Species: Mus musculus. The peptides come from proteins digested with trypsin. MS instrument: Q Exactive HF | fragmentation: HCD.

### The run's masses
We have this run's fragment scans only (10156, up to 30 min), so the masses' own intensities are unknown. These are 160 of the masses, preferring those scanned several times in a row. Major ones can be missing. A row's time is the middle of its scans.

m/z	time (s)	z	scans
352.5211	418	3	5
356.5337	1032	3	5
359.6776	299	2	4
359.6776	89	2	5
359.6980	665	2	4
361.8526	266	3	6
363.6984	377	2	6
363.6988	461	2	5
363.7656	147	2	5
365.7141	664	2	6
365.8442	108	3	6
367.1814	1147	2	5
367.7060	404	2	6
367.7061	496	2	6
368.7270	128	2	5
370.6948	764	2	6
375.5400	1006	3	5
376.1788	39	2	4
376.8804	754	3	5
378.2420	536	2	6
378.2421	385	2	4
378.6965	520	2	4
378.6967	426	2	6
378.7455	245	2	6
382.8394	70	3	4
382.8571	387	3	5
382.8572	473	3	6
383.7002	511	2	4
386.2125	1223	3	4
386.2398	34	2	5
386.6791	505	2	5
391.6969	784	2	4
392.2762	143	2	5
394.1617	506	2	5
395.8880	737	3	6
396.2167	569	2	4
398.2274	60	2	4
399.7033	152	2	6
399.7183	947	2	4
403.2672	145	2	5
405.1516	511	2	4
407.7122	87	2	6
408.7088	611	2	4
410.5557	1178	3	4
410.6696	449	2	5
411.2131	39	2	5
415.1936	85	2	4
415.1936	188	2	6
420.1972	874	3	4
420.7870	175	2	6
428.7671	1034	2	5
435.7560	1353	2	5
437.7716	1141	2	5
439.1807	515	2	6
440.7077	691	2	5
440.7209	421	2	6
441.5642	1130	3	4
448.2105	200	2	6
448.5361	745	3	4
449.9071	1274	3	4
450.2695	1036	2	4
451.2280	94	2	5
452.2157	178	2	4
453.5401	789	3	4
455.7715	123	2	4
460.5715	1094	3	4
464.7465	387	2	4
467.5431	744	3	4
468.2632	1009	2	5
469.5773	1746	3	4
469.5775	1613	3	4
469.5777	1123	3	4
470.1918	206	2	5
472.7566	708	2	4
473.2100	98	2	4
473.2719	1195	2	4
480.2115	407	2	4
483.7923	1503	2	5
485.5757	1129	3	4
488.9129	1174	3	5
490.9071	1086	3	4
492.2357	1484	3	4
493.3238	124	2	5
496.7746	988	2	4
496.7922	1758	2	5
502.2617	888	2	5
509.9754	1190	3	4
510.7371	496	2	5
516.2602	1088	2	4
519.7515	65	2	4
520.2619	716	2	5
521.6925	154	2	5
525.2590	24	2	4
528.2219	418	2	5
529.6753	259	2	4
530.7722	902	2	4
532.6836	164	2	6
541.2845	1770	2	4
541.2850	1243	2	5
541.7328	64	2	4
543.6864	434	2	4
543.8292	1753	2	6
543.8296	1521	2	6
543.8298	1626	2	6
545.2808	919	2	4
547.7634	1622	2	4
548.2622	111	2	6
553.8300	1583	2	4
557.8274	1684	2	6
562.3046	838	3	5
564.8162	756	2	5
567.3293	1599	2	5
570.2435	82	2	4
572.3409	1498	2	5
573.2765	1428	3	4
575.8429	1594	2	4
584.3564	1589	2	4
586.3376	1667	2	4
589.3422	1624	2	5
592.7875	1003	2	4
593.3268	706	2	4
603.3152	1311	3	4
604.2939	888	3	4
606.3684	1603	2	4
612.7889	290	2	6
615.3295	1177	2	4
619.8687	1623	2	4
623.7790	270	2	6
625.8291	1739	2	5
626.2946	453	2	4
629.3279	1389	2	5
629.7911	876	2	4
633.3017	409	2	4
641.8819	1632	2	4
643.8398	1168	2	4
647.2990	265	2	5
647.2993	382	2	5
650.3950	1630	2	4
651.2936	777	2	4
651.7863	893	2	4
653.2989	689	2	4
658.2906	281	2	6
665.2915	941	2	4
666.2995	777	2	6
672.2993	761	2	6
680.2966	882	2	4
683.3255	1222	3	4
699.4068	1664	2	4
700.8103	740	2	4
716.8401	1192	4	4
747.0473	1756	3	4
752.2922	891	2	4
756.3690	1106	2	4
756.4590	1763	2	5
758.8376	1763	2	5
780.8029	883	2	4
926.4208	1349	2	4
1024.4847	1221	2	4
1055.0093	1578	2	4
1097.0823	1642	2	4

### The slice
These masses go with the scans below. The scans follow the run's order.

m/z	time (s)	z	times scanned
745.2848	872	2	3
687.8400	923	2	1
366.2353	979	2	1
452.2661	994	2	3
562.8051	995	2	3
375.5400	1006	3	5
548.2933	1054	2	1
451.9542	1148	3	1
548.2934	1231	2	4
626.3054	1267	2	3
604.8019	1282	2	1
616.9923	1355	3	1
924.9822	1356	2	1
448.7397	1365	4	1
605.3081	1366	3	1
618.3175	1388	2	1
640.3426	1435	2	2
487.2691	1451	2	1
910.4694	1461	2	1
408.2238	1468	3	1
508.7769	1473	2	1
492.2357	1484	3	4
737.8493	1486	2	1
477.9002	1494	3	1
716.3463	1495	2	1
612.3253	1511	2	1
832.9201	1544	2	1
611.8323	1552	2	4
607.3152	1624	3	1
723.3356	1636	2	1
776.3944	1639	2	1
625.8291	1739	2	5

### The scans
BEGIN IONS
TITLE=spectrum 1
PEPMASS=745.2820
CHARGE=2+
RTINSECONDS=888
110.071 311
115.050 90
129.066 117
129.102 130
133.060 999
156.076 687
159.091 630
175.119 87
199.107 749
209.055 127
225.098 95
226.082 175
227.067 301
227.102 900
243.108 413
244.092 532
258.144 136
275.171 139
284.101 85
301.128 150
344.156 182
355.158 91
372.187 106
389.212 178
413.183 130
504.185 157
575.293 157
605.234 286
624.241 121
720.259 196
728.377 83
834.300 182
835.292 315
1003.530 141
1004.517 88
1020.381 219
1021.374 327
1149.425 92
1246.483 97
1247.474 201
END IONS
Assignments:
y1 156.076
y2 243.108
y3 344.156
y4 504.185
y5 605.234
y6 720.259
y7 834.300
y8 1020.381
y9 1149.425
y10 1246.483
b2 244.092
y2-H2O 225.098
b2-H2O 226.082
b2-NH3 227.067
int PE-CO 199.107
int PE 227.102
int WN 301.128
int QPE 355.158
int PEW 413.183
immonium H 110.071
immonium W 159.091
Ranking:
- DQPEWNDTC(+57.02)TSH (prob. 99%)

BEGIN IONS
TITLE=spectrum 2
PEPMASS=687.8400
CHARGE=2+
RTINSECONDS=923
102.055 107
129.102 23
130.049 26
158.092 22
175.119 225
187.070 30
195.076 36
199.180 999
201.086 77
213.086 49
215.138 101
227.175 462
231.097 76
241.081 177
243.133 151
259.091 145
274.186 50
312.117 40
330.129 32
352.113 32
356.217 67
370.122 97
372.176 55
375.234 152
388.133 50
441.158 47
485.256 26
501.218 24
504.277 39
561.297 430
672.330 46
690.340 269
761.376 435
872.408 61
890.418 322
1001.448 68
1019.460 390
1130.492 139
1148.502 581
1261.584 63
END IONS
Assignments:
y1 175.119
y2 274.186
y3 375.234
y4 504.277
y5 561.297
y6 690.340
y7 761.376
y8 890.418
y9 1019.460
y10 1148.502
y11 1261.584
b2 227.175
b3 356.217
b4 485.256
y1-NH3 158.092
y6-H2O 672.330
y8-H2O 872.408
y9-H2O 1001.448
y10-H2O 1130.492
a2 199.180
int EG 187.070
int EA 201.086
int ET-H2O 213.086
int LE-CO 215.138
int ET 231.097
int EE-H2O 241.081
int LE 243.133
int EE 259.091
int EEA-H2O 312.117
int EEA 330.129
int EEE-H2O 370.122
int LEE 372.176
int EEE 388.133
int LEEE 501.218
immonium E 102.055
Ranking:
- LLEEEAEGETVR (prob. 99%)

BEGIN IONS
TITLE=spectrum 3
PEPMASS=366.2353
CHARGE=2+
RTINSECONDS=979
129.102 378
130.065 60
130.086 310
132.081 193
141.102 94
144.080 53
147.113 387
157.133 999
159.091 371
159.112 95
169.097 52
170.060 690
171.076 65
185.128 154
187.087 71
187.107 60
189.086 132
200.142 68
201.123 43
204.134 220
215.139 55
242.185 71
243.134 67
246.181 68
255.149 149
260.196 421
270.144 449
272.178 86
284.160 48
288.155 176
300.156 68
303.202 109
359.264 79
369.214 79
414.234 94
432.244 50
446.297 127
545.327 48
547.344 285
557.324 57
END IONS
Assignments:
y1 147.113
y2 260.196
y3 359.264
y4 446.297
y5 547.344
b2 185.128
y1-H2O 129.102
y1-NH3 130.086
y2-H2O 242.185
y4-NH3++ 215.139
a2 157.133
int TSV-H2O 270.144
int TSV 288.155
Ranking:
- ALTSVLK (prob. 99%)

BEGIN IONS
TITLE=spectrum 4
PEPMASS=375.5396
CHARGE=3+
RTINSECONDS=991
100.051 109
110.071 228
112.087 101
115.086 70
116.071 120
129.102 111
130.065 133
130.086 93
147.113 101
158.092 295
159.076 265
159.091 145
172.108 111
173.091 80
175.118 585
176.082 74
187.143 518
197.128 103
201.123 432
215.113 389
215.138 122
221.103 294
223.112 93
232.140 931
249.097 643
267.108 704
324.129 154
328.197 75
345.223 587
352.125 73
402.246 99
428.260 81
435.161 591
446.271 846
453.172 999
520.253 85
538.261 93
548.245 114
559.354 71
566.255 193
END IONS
Assignments:
y1 175.118
y2 232.140
y3 345.223
y4 446.271
y5 559.354
b2 267.108
b3 453.172
b4 566.255
y1-NH3 158.092
y2-NH3 215.113
y3-NH3 328.197
y4-H2O 428.260
b2-H2O 249.097
b3-H2O 435.161
b4-H2O 548.245
a4 538.261
int LT-CO 187.143
int LT-H2O 197.128
int LT 215.138
int HE(+57.02) 324.129
immonium H 110.071
immonium R-NH3 112.087
Ranking:
- EHE(+57.02)LLTIGR (prob. 60%)
- EH(+57.02)ELLTIGR (prob. 10%)
- E(+57.02)HELLTIGR (prob. 5%)
- anything else (prob. 25%)

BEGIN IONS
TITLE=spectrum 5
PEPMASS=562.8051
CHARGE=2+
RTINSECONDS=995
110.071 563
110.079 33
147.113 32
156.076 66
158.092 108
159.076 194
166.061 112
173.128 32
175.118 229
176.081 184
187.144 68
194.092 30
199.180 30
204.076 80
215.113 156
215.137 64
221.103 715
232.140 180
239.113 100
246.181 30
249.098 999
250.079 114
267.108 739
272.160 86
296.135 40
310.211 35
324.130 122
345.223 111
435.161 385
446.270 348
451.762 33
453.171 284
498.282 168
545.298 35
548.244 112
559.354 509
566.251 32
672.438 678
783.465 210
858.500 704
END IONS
Assignments:
y1 175.118
y2 232.140
y3 345.223
y4 446.270
y5 559.354
y6 672.438
y7 858.500
y8++ 498.282
b2 267.108
b3 453.171
b4 566.251
y1-NH3 158.092
y2-NH3 215.113
b2-H2O 249.098
b3-H2O 435.161
b4-H2O 548.244
a2 239.113
int LT-CO 187.144
int LT 215.137
int TIG 272.160
int HE(+57.02)-CO 296.135
int HE(+57.02) 324.130
immonium H 110.071
Ranking:
- EHE(+57.02)LLTIGR (prob. 90%)

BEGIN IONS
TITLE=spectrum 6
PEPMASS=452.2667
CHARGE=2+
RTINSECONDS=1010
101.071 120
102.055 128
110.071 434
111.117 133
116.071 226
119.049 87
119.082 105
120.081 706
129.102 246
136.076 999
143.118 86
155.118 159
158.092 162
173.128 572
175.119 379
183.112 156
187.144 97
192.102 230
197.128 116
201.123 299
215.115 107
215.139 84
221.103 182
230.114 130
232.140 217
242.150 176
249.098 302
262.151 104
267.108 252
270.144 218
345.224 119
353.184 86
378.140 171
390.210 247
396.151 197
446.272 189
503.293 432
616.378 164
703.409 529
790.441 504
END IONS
Assignments:
y1 175.119
y2 262.151
y3 390.210
y4 503.293
y5 616.378
y6 703.409
y7 790.441
b2 201.123
y1-NH3 158.092
b2-H2O 183.112
b3-H2O 270.144
a2 173.128
immonium Q 101.071
Ranking:
- LSSLLQSR (prob. 99%)

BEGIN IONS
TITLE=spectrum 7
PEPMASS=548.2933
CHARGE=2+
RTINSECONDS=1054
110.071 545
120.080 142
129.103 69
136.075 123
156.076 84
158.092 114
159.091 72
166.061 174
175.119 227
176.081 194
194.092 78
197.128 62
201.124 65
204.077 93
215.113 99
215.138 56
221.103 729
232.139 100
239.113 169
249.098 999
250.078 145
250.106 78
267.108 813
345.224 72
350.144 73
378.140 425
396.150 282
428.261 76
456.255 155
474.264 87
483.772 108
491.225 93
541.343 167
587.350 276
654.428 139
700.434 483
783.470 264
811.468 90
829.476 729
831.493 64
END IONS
Relative to scan 5, this peptide measures about 29.02 Da lighter. The peaks in common include that scan's b2, y1, y2 and y3. Moved by the same mass, divided by the ion's charge: scan 5's y7 to 829.476, y8++ to 483.772.
Assignments:
y1 175.119
y2 232.139
y3 345.224
y4 474.264
y5 587.350
y6 700.434
y7 829.476
y8++ 483.772
b2 267.108
b3 396.150
y1-NH3 158.092
y2-NH3 215.113
y4-H2O 456.255
y7-H2O 811.468
b2-H2O 249.098
b3-H2O 378.140
b4-H2O 491.225
a2 239.113
immonium H 110.071
Ranking:
- EHELLT(+27.99)IGR (prob. 90%)

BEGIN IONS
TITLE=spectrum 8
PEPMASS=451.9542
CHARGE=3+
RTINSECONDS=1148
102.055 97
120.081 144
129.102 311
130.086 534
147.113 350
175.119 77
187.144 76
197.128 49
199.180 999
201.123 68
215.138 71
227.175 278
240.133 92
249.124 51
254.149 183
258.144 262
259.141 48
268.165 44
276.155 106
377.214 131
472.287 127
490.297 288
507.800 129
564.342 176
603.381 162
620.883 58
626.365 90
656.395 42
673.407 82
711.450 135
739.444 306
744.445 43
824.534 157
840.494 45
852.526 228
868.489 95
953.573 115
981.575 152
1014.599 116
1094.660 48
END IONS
Assignments:
y1 147.113
y2 276.155
y6 656.395
y9 1014.599
y9++ 507.800
y10++ 564.342
y11++ 620.883
b2 227.175
y1-H2O 129.102
y1-NH3 130.086
y2-H2O 258.144
a2 199.180
int IT-CO 187.144
int PV 197.128
int IT 215.138
int PVA 268.165
int ITTR 472.287
immonium E 102.055
Ranking:
- LLITTRPVALEK (prob. 99%)

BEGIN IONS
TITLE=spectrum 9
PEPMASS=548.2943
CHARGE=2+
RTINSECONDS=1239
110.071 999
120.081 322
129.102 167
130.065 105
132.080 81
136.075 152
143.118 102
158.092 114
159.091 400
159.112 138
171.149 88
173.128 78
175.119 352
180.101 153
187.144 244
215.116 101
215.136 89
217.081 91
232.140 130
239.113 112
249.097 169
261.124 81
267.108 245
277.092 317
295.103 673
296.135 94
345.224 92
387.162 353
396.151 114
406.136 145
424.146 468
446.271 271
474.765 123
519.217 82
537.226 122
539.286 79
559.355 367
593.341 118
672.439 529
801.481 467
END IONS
The same precursor as scan 7, but 3 min later. A modification may sit on another residue here, which would move the fragments between the two sites. Recurring here: scan 7's y1, y2 and y3.
Assignments:
y1 175.119
y2 232.140
y3 345.224
y4 446.271
y5 559.355
y6 672.439
y7 801.481
b2 295.103
b3 424.146
b4 537.226
y1-NH3 158.092
y2-NH3 215.116
b2-H2O 277.092
b3-H2O 406.136
b4-H2O 519.217
a2 267.108
a3 396.151
parent-H2O++ 539.286
immonium H 110.071
Ranking:
- (+27.99)-EHELLTIGR (prob. 85%)
- anything else (prob. 15%)

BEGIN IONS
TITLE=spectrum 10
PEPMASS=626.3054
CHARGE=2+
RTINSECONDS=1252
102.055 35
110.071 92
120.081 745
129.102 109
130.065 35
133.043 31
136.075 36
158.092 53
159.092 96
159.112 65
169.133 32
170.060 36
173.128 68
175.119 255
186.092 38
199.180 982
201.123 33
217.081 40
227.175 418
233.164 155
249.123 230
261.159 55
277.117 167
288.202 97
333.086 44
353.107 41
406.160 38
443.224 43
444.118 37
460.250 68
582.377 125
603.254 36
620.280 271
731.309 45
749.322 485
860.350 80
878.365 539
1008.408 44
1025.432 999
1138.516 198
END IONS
Assignments:
y1 175.119
y2 288.202
y3 460.250
y4 620.280
y5 749.322
y6 878.365
y7 1025.432
y8 1138.516
b2 227.175
y1-NH3 158.092
y3-NH3 443.224
y4-NH3 603.254
y5-H2O 731.309
y6-H2O 860.350
y7-NH3 1008.408
a2 199.180
int LF-CO 233.164
int FE-CO 249.123
int LF 261.159
int FE 277.117
int C(+57.02)D(+57.02) 333.086
int FEE 406.160
immonium E 102.055
immonium F 120.081
immonium C(cam) 133.043
Ranking:
- ILFEEC(+57.02)D(+57.02)LR (prob. 75%)
- anything else (prob. 25%)

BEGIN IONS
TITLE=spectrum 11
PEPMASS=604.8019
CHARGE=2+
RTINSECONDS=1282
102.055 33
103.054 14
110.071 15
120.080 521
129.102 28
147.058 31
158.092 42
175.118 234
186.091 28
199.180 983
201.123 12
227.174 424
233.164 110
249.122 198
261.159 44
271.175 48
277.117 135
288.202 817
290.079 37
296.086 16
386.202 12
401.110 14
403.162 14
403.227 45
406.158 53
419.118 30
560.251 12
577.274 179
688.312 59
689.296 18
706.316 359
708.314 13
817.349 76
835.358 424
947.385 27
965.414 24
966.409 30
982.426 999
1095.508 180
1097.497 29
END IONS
Assignments:
y1 175.118
y2 288.202
y3 403.227
y4 577.274
y5 706.316
y6 835.358
y7 982.426
y8 1095.508
b2 227.174
y1-NH3 158.092
y2-NH3 271.175
y3-NH3 386.202
y4-NH3 560.251
y5-H2O 688.312
y5-NH3 689.296
y6-H2O 817.349
a2 199.180
int LF-CO 233.164
int FE-CO 249.122
int LF 261.159
int FE 277.117
int C(+71.04)D 290.079
int EC(+71.04)D-H2O 401.110
int C(+71.04)DL 403.162
int FEE 406.158
int EC(+71.04)D 419.118
immonium E 102.055
immonium F 120.080
Ranking:
- ILFEEC(+71.04)DLR (prob. 90%)

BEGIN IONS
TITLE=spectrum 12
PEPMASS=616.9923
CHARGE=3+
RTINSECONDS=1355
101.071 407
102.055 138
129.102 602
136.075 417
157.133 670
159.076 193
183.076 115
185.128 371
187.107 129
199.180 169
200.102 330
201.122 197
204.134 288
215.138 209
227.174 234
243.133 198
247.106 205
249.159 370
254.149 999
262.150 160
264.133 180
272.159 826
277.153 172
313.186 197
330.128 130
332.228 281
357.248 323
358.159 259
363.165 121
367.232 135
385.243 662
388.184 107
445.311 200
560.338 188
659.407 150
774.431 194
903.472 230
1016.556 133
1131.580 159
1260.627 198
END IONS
Assignments:
y1 204.134
y2 332.228
y3 445.311
y4 560.338
y5 659.407
y6 774.431
y7 903.472
y8 1016.556
y9 1131.580
y10 1260.627
b2 185.128
b3 313.186
y1-NH3 187.107
y4-NH3++ 272.159
a2 157.133
int AQ 200.102
int LE-CO 215.138
int LE 243.133
int YL-CO 249.159
int YL 277.153
int DVD 330.128
int LED 358.159
int AQY 363.165
immonium Q 101.071
immonium E 102.055
immonium Y 136.075
Ranking:
- LAQYLEDLEDVDLKK(+57.02) (prob. 50%)
- LAQYLEDLEDVDLK(+57.02)K (prob. 20%)
- anything else (prob. 30%)

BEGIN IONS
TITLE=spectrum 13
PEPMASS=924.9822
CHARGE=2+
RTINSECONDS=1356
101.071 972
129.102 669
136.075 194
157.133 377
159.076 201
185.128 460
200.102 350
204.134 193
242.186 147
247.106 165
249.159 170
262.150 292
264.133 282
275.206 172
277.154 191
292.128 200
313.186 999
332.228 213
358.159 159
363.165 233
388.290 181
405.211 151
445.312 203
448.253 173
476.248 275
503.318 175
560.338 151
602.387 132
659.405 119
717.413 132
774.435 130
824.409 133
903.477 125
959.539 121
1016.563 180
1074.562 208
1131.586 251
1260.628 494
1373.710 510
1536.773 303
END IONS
Assignments:
y2 332.228
y3 445.312
y4 560.338
y5 659.405
y6 774.435
y7 903.477
y8 1016.563
y9 1131.586
y10 1260.628
y11 1373.710
y12 1536.773
b2 185.128
b3 313.186
b4 476.248
y1-H2O 129.102
y13-NH3++ 824.409
a2 157.133
a4 448.253
int AQ 200.102
int YL-CO 249.159
int QY-CO 264.133
int YL 277.154
int QY 292.128
int LED 358.159
int AQY 363.165
int QYL 405.211
immonium Q 101.071
immonium Y 136.075
Ranking:
- LAQYLEDLEDVDLK(+57.02)K (prob. 45%)
- LAQYLEDLEDVD(+57.02)LKK (prob. 15%)
- anything else (prob. 40%)

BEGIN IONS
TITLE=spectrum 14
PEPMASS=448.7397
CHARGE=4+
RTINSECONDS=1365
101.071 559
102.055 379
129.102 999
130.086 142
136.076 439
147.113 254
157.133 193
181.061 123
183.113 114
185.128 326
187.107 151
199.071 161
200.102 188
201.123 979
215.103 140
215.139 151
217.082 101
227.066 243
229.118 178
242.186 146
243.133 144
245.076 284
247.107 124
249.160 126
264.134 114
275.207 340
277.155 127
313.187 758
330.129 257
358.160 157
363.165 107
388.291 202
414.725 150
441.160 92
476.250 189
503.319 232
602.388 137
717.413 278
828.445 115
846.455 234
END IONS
Assignments:
y1 147.113
y2 275.207
y3 388.291
y4 503.319
y5 602.388
y6 717.413
y7 846.455
b2 185.128
b3 313.187
b4 476.250
y1-H2O 129.102
y1-NH3 130.086
y7-H2O 828.445
y7-H2O++ 414.725
a2 157.133
int DVD 330.129
int LED 358.160
int AQY 363.165
immonium Q 101.071
immonium E 102.055
immonium Y 136.076
Ranking:
- LAQYLEDLEDVDLKK (prob. 99%)

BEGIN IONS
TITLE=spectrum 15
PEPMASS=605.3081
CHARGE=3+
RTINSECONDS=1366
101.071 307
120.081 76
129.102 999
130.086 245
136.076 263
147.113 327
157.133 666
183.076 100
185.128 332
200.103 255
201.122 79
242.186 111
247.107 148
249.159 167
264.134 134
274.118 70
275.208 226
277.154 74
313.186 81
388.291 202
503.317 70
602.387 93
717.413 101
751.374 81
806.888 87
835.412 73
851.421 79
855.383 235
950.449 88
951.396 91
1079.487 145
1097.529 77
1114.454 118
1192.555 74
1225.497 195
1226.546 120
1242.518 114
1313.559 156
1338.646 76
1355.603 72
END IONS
Relative to scan 14, this peptide measures about 21.97 Da heavier. The peaks in common include that scan's b2, b3, y1, y2, y3, y4, y5 and y6.
Assignments:
y1 147.113
y2 275.208
y3 388.291
y4 503.317
y5 602.387
y6 717.413
y12++ 751.374
b2 185.128
b3 313.186
b7 855.383
y1-H2O 129.102
y1-NH3 130.086
y13-NH3++ 806.888
a2 157.133
int AQ 200.103
int LK 242.186
int YL-CO 249.159
int YL 277.154
immonium Q 101.071
immonium Y 136.076
Ranking:
- LAQYLEDLEDVDLKK + a sodium ion in place of a proton (+21.982 Da) (site open) (prob. 90%)

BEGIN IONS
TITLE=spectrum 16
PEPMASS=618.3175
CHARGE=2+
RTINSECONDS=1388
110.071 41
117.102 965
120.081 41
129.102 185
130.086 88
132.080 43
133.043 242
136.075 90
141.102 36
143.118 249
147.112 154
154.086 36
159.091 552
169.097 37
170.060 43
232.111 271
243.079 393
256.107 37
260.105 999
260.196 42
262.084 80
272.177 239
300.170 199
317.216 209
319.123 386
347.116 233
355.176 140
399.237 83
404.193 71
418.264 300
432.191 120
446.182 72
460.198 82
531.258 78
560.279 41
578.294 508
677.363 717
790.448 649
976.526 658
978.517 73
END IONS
Assignments:
y1 147.112
y2 260.196
y3 317.216
y4 418.264
y5 578.294
y6 677.363
y7 790.448
y8 976.526
b2 260.105
b3 446.182
y1-H2O 129.102
y1-NH3 130.086
y5-H2O 560.279
a2 232.111
int C(+57.02)T 262.084
int WI-CO 272.177
int WI 300.170
int C(+57.02)W-CO 319.123
int C(+57.02)W 347.116
int WIV 399.237
int C(+57.02)TGL 432.191
int C(+57.02)WI 460.198
immonium C(cam) 133.043
immonium W 159.091
Ranking:
- VC(+57.02)WIVC(+57.02)TGLK (prob. 99%)

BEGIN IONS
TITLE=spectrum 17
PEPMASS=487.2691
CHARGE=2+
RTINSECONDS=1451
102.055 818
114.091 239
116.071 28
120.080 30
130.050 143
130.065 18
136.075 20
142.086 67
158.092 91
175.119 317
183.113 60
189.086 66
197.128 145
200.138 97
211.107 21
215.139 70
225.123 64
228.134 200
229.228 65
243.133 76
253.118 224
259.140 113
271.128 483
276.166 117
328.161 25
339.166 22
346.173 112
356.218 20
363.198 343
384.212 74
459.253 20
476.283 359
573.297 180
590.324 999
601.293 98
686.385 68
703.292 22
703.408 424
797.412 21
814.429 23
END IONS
Assignments:
y1 175.119
y2 276.166
y3 363.198
y4 476.283
y5 590.324
y6 703.408
b1 142.086
b2 271.128
b3 384.212
y1-NH3 158.092
y2-NH3 259.140
y3-NH3 346.173
y4-NH3 459.253
y5-NH3 573.297
y6-NH3 686.385
b2-H2O 253.118
a1 114.091
a2 243.133
a3 356.218
int ST 189.086
int IN-CO 200.138
int IN 228.134
immonium E 102.055
Ranking:
- (+27.99)-IEINLSTR (prob. 85%)
- anything else (prob. 15%)

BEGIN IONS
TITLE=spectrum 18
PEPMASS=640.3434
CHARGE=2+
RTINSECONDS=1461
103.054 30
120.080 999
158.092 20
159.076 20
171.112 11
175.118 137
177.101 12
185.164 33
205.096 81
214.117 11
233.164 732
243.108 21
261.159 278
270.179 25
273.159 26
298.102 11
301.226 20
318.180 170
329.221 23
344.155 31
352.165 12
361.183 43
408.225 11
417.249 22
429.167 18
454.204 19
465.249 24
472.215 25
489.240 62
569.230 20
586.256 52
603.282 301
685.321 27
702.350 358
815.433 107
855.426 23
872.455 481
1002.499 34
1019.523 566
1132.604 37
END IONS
Assignments:
y1 175.118
y2 361.183
y3 489.240
y4 603.282
y5 702.350
y6 815.433
y7 872.455
y8 1019.523
y9 1132.604
b2 261.159
b3 408.225
b4 465.249
y1-NH3 158.092
y2-NH3 344.155
y3-NH3 472.215
y4-NH3 586.256
y5-NH3 685.321
y7-NH3 855.426
y8-NH3 1002.499
a2 233.164
int GL 171.112
int FG-CO 177.101
int FG 205.096
int VN 214.117
int NQ 243.108
int GLV 270.179
int LFG 318.180
int FGLV 417.249
immonium F 120.080
Ranking:
- FLFGLVNQE(+57.02)R (prob. 90%)

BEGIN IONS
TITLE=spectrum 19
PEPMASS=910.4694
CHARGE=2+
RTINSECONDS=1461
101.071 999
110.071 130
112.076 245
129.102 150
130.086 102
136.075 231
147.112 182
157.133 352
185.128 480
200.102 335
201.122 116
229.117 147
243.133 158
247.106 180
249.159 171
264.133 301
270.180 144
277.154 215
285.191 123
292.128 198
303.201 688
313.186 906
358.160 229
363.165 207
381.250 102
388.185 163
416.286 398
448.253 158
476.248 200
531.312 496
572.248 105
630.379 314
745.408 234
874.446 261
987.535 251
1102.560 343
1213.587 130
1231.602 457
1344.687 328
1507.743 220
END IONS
Compared with scan 14, the neutral mass is about 27.99 Da heavier. The peaks in common include that scan's b2, b3, b4 and y1. Shifted by that mass: scan 14's y2 to 303.201, y3 to 416.286, y4 to 531.312, y5 to 630.379, y6 to 745.408.
Assignments:
y1 147.112
y2 303.201
y3 416.286
y4 531.312
y5 630.379
y6 745.408
y7 874.446
y8 987.535
y9 1102.560
y10 1231.602
y11 1344.687
y12 1507.743
b2 185.128
b3 313.186
b4 476.248
y1-H2O 129.102
y1-NH3 130.086
y10-H2O 1213.587
a2 157.133
a3 285.191
a4 448.253
int AQ 200.102
int DL-CO 201.122
int DL 229.117
int LE 243.133
int YL-CO 249.159
int QY-CO 264.133
int LK(+27.99) 270.180
int YL 277.154
int QY 292.128
int LED 358.160
int AQY 363.165
immonium Q 101.071
immonium Y 136.075
Ranking:
- LAQYLEDLEDVDLK(+27.99)K (prob. 90%)

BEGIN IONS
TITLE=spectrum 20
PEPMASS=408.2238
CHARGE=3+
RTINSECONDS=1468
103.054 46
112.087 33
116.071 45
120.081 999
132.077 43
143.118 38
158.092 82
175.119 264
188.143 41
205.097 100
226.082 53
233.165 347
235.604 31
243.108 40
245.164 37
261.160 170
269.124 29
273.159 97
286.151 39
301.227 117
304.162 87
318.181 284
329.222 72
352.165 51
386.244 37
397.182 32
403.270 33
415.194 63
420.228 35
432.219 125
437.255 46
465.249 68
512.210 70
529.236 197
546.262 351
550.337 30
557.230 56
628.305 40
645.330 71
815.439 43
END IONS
Compared with scan 18, the neutral mass is about 57.02 Da lighter. Recurring here: that scan's b2, b4 and y1. Shifted by that mass: that scan's y2 to 304.162, y3 to 432.219, y4 to 546.262, y5 to 645.330, y7 to 815.439.
Assignments:
y1 175.119
y2 304.162
y3 432.219
y4 546.262
y5 645.330
y7 815.439
b2 261.160
b4 465.249
y1-NH3 158.092
y2-H2O 286.151
y3-NH3 415.194
y4-NH3 529.236
y5-NH3 628.305
a2 233.165
a4 437.255
int FG 205.097
int NQ 243.108
int LFG 318.181
immonium R-NH3 112.087
immonium F 120.081
Ranking:
- FLFGLVNQER (prob. 99%)

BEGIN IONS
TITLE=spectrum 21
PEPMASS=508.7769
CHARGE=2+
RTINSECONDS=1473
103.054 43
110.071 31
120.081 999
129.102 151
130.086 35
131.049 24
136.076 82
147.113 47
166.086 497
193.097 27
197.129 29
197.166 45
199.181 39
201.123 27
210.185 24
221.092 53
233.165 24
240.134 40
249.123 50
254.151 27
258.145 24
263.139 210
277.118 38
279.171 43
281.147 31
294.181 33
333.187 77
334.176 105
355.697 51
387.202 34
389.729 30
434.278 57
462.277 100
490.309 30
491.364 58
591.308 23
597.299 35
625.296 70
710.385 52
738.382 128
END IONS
Assignments:
y1 166.086
y2 279.171
b2 277.118
b5 625.296
b6 738.382
b3-H2O 387.202
a2 249.123
a6 710.385
int GY-CO 193.097
int GY 221.092
int EK-H2O 240.134
int EK 258.145
int GYL 334.176
immonium F 120.081
immonium Y 136.076
Ranking:
- FEKGYLIF (prob. 95%)

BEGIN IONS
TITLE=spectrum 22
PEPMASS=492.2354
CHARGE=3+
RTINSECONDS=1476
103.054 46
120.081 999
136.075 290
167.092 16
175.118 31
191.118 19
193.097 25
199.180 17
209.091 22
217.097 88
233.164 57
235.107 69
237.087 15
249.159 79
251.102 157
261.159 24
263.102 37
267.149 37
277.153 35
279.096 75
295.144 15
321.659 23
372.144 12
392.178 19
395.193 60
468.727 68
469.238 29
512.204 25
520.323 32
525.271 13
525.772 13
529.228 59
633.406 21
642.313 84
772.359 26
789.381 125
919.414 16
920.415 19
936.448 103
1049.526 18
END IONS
Assignments:
y1 175.118
y3 529.228
y4 642.313
y4++ 321.659
y5 789.381
y5++ 395.193
y6 936.448
y6++ 468.727
y7 1049.526
y7++ 525.271
b2 263.102
y3-NH3 512.204
y5-NH3 772.359
y6-NH3 919.414
a2 235.107
int LF-CO 233.164
int YL-CO 249.159
int DY-CO 251.102
int LF 261.159
int FF-CO 267.149
int YL 277.153
int DY 279.096
int FF 295.144
int DYL 392.178
immonium F 120.081
immonium Y 136.075
y7++ 13C 525.772
Ranking:
- FDYLFFIH(+57.02)C(+57.02)R (prob. 75%)
- anything else (prob. 25%)

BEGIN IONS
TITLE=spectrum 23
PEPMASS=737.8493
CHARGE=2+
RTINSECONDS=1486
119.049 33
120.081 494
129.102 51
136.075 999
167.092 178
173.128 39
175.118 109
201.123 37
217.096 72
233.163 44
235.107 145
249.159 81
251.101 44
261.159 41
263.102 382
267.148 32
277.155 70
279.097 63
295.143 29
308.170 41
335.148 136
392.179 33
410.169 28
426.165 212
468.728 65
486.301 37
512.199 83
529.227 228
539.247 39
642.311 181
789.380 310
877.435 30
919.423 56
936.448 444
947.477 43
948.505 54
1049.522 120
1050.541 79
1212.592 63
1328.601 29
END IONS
Assignments:
y1 175.118
y2 335.148
y3 529.227
y4 642.311
y5 789.380
y6 936.448
y6++ 468.728
y7 1049.522
y8 1212.592
b2 263.102
b3 426.165
b4 539.247
y3-NH3 512.199
y6-NH3 919.423
a2 235.107
int LF-CO 233.163
int YL-CO 249.159
int DY-CO 251.101
int LF 261.159
int FF-CO 267.148
int YL 277.155
int DY 279.097
int FF 295.143
int IH(+57.02) 308.170
int DYL 392.179
immonium F 120.081
immonium Y 136.075
Ranking:
- FDYLFFIH(+57.02)C(+57.02)R (prob. 90%)

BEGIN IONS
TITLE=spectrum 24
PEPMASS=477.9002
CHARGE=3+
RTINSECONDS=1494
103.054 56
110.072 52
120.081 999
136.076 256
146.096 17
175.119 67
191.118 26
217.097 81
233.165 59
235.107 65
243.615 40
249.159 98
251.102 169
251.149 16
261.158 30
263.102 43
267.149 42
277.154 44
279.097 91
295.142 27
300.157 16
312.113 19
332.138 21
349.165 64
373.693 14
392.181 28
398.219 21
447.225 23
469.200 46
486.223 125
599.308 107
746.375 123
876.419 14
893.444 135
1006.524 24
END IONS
Against scan 23, the neutral mass is about 43.01 Da lighter. The peaks in common include that scan's b2 and y1. Shifted by that mass, divided by the ion's charge: scan 23's y3 to 486.223, y4 to 599.308, y5 to 746.375, y6 to 893.444, y6++ to 447.225.
Assignments:
y1 175.119
y2 349.165
y3 486.223
y3++ 243.615
y4 599.308
y4++ 300.157
y5 746.375
y5++ 373.693
y6 893.444
y6++ 447.225
y7 1006.524
b2 263.102
y2-NH3 332.138
y3-NH3 469.200
y6-NH3 876.419
a2 235.107
int LF-CO 233.165
int YL-CO 249.159
int DY-CO 251.102
int IH 251.149
int LF 261.158
int FF-CO 267.149
int YL 277.154
int DY 279.097
int FF 295.142
int HC(+71.04) 312.113
int DYL 392.181
int FIH 398.219
immonium H 110.072
immonium F 120.081
immonium Y 136.076
Ranking:
- FDYLFFIHC(+71.04)R (prob. 90%)

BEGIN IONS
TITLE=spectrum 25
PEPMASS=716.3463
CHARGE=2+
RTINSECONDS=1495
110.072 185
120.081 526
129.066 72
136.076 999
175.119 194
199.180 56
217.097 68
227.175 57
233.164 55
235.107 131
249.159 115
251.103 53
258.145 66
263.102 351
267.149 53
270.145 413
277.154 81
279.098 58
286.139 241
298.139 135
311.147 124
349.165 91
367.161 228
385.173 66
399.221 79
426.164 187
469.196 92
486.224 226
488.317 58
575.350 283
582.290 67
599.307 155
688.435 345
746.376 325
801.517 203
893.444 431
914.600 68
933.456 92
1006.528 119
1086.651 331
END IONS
The same neutral mass as scan 24, at another charge and at about the same time. The peaks in common include scan 24's b2, y1, y2, y3, y4, y5, y6 and y7.
Assignments:
y1 175.119
y2 349.165
y3 486.224
y4 599.307
y5 746.376
y6 893.444
y7 1006.528
b2 263.102
b3 426.164
y3-NH3 469.196
a2 235.107
int YL-CO 249.159
int DY-CO 251.103
int YL 277.154
int DY 279.098
immonium H 110.072
immonium F 120.081
immonium Y 136.076
Ranking:
- FDYLFFIHC(+71.04)R (prob. 90%)

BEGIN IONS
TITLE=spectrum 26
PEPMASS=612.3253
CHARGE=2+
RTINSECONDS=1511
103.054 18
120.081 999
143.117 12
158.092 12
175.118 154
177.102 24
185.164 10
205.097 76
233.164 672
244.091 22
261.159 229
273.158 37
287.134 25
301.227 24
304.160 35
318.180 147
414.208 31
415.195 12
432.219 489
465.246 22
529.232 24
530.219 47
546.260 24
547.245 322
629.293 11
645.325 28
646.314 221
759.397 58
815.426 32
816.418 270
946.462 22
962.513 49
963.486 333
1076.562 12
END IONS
Compared with scan 20, the neutral mass is about 0.99 Da heavier. Shared peaks include scan 20's b2, b4, y1, y2 and y3. Shifted by that mass: scan 20's y4 to 547.245, y5 to 646.314, y7 to 816.418.
Assignments:
y1 175.118
y2 304.160
y3 432.219
y4 547.245
y5 646.314
y6 759.397
y7 816.418
y8 963.486
y9 1076.562
b2 261.159
b4 465.246
y1-NH3 158.092
y2-NH3 287.134
y3-H2O 414.208
y3-NH3 415.195
y4-H2O 529.232
y4-NH3 530.219
y5-NH3 629.293
y8-NH3 946.462
a2 233.164
int FG-CO 177.102
int FG 205.097
int N(+0.98)Q 244.091
int LFG 318.180
immonium F 120.081
Ranking:
- FLFGLVN(+0.98)QER (prob. 98%)

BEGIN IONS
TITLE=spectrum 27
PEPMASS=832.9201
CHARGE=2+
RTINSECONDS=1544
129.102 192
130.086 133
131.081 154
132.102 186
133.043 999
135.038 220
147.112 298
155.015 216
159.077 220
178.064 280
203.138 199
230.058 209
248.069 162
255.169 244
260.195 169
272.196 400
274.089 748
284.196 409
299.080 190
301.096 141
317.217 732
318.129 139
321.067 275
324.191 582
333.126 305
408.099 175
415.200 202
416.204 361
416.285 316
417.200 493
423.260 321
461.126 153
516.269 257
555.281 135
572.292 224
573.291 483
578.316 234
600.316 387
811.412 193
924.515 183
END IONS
Assignments:
y1 132.102
y2 203.138
b3 284.196
b10-H2O 924.515
immonium C(cam) 133.043
Ranking:
- LGLVNSGLTSIC(+57.02)C(+57.02)SAL (prob. 60%)
- anything else (prob. 40%)

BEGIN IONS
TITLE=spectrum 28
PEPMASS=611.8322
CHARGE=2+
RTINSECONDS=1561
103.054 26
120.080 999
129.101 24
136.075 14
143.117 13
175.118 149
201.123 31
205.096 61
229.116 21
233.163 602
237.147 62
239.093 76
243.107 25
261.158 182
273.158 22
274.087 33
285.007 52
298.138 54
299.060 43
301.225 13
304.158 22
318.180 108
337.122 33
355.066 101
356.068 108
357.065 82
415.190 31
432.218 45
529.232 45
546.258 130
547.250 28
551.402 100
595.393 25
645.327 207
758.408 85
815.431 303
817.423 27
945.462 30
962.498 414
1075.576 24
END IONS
The same neutral mass as scan 20, at another charge, but 2 min later. Shared peaks include scan 20's b2, y1, y2, y3, y4, y5 and y7.
Assignments:
y1 175.118
y2 304.158
y3 432.218
y4 546.258
y5 645.327
y6 758.408
y7 815.431
y8 962.498
y9 1075.576
b2 261.158
y3-NH3 415.190
y4-NH3 529.232
a2 233.163
int FG 205.096
int NQ 243.107
int LFG 318.180
immonium F 120.080
Ranking:
- FLFGLVNQER (prob. 99%)

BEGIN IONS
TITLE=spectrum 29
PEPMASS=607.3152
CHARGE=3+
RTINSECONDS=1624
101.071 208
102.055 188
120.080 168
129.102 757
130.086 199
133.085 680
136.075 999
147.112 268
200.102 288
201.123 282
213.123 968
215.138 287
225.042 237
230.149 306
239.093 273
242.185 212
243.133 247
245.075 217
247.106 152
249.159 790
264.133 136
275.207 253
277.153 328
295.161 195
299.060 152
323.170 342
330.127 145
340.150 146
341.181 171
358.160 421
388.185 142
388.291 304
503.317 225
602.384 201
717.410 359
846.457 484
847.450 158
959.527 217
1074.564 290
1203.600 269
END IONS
Compared with scan 14, the neutral mass is about 27.99 Da heavier. The peaks in common include that scan's y1, y2, y3, y4, y5, y6 and y7. Moved by the same mass: scan 14's b2 to 213.123, b3 to 341.181.
Assignments:
y1 147.112
y2 275.207
y3 388.291
y4 503.317
y5 602.384
y6 717.410
y7 846.457
y8 959.527
y9 1074.564
y10 1203.600
b2 213.123
b3 341.181
y1-H2O 129.102
y1-NH3 130.086
b3-H2O 323.170
int AQ 200.102
int LE-CO 215.138
int LK 242.185
int LE 243.133
int ED 245.075
int YL-CO 249.159
int YL 277.153
int DVD 330.127
int LED-H2O 340.150
int LED 358.160
immonium Q 101.071
immonium E 102.055
immonium Y 136.075
Ranking:
- (+27.99)-LAQYLEDLEDVDLKK (prob. 85%)
- anything else (prob. 15%)

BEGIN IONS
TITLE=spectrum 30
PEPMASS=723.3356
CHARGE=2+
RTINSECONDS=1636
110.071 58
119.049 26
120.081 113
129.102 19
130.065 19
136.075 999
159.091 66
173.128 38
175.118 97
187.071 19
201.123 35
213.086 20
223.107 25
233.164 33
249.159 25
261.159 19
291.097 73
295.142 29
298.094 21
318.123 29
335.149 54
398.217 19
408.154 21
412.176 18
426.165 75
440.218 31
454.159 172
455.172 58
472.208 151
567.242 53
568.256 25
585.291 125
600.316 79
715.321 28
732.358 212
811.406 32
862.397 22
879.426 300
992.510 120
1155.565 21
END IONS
Assignments:
y1 175.118
y2 335.149
y3 472.208
y4 585.291
y5 732.358
y6 879.426
y6++ 440.218
y7 992.510
y8 1155.565
b2 291.097
b3 454.159
b4 567.242
y2-NH3 318.123
y6-NH3 862.397
a3 426.165
int LF-CO 233.164
int LF 261.159
int FF 295.142
int HC(+57.02) 298.094
int FIH 398.217
immonium H 110.071
immonium F 120.081
immonium Y 136.075
Ranking:
- (+27.99)-FDYLFFIHC(+57.02)R (prob. 90%)

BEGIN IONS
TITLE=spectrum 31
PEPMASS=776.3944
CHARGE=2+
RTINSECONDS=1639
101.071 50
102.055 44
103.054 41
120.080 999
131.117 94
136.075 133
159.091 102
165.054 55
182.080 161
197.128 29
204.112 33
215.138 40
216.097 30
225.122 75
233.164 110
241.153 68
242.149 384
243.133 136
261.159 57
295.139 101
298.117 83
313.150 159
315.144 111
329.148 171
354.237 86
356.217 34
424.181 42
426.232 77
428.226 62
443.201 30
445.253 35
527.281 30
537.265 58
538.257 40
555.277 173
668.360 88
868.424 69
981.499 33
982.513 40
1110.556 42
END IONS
Assignments:
y1 182.080
y2 329.148
b2 242.149
b3 428.226
b7 868.424
b9 1110.556
b2-NH3 225.122
int LE-CO 215.138
int SQ 216.097
int LF-CO 233.164
int LE 243.133
int LF 261.159
int QPS-H2O 295.139
int QPS 313.150
int QW 315.144
int LEL 356.217
int PSQL 426.232
int QWQ 443.201
int PSQLE 555.277
int PSQLEL 668.360
immonium Q 101.071
immonium E 102.055
immonium F 120.080
immonium Y 136.075
immonium W 159.091
Ranking:
- LQWQPSQLELFY (prob. 99%)

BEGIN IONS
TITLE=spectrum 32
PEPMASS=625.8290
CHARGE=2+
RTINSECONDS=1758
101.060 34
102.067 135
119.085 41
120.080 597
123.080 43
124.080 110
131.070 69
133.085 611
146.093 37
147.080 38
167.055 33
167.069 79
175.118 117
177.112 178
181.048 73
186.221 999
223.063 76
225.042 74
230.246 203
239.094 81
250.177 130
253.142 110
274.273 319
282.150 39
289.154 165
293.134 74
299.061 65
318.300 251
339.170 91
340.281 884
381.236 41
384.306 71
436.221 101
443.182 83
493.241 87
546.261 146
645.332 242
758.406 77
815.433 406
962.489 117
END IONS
Relative to scan 28, this peptide measures about 27.99 Da heavier. The peaks in common include that scan's y1, y4, y5, y6, y7 and y8. Moved by the same mass: scan 28's b2 to 289.154.
Assignments:
y1 175.118
y4 546.261
y5 645.332
y6 758.406
y7 815.433
y8 962.489
b2 289.154
b3 436.221
b4 493.241
immonium F 120.080
Ranking:
- (+27.99)-FLFGLVNQER (prob. 85%)
- anything else (prob. 15%)

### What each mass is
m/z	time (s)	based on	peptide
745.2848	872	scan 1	DQPEWNDTC(+57.02)TSH
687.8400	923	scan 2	LLEEEAEGETVR
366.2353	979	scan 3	ALTSVLK
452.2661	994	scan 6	LSSLLQSR
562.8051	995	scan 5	EHE(+57.02)LLTIGR
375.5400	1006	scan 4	EHE(+57.02)LLTIGR (uncertain)
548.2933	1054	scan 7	EHELLT(+27.99)IGR
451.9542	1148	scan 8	LLITTRPVALEK
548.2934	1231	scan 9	(+27.99)-EHELLTIGR
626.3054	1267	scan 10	ILFEEC(+57.02)D(+57.02)LR (uncertain)
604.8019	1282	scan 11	ILFEEC(+71.04)DLR
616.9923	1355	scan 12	LAQYLEDLEDVDLKK(+57.02) (uncertain)
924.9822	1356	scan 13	LAQYLEDLEDVDLK(+57.02)K (only a guess)
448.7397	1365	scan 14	LAQYLEDLEDVDLKK
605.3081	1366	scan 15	LAQYLEDLEDVDLKK with a sodium ion in place of a proton (+21.982 Da) (unlocalised)
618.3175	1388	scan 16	VC(+57.02)WIVC(+57.02)TGLK
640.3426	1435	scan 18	FLFGLVNQE(+57.02)R
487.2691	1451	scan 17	(+27.99)-IEINLSTR
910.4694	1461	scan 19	LAQYLEDLEDVDLK(+27.99)K
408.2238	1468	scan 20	FLFGLVNQER
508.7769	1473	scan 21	FEKGYLIF
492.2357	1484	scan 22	FDYLFFIH(+57.02)C(+57.02)R (uncertain)
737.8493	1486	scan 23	FDYLFFIH(+57.02)C(+57.02)R
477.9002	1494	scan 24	FDYLFFIHC(+71.04)R
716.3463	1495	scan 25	FDYLFFIHC(+71.04)R
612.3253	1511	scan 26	FLFGLVN(+0.98)QER
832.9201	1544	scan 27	LGLVNSGLTSIC(+57.02)C(+57.02)SAL (uncertain)
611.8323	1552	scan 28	FLFGLVNQER
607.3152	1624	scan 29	(+27.99)-LAQYLEDLEDVDLKK
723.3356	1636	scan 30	(+27.99)-FDYLFFIHC(+57.02)R
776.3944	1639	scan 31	LQWQPSQLELFY
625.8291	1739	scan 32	(+27.99)-FLFGLVNQER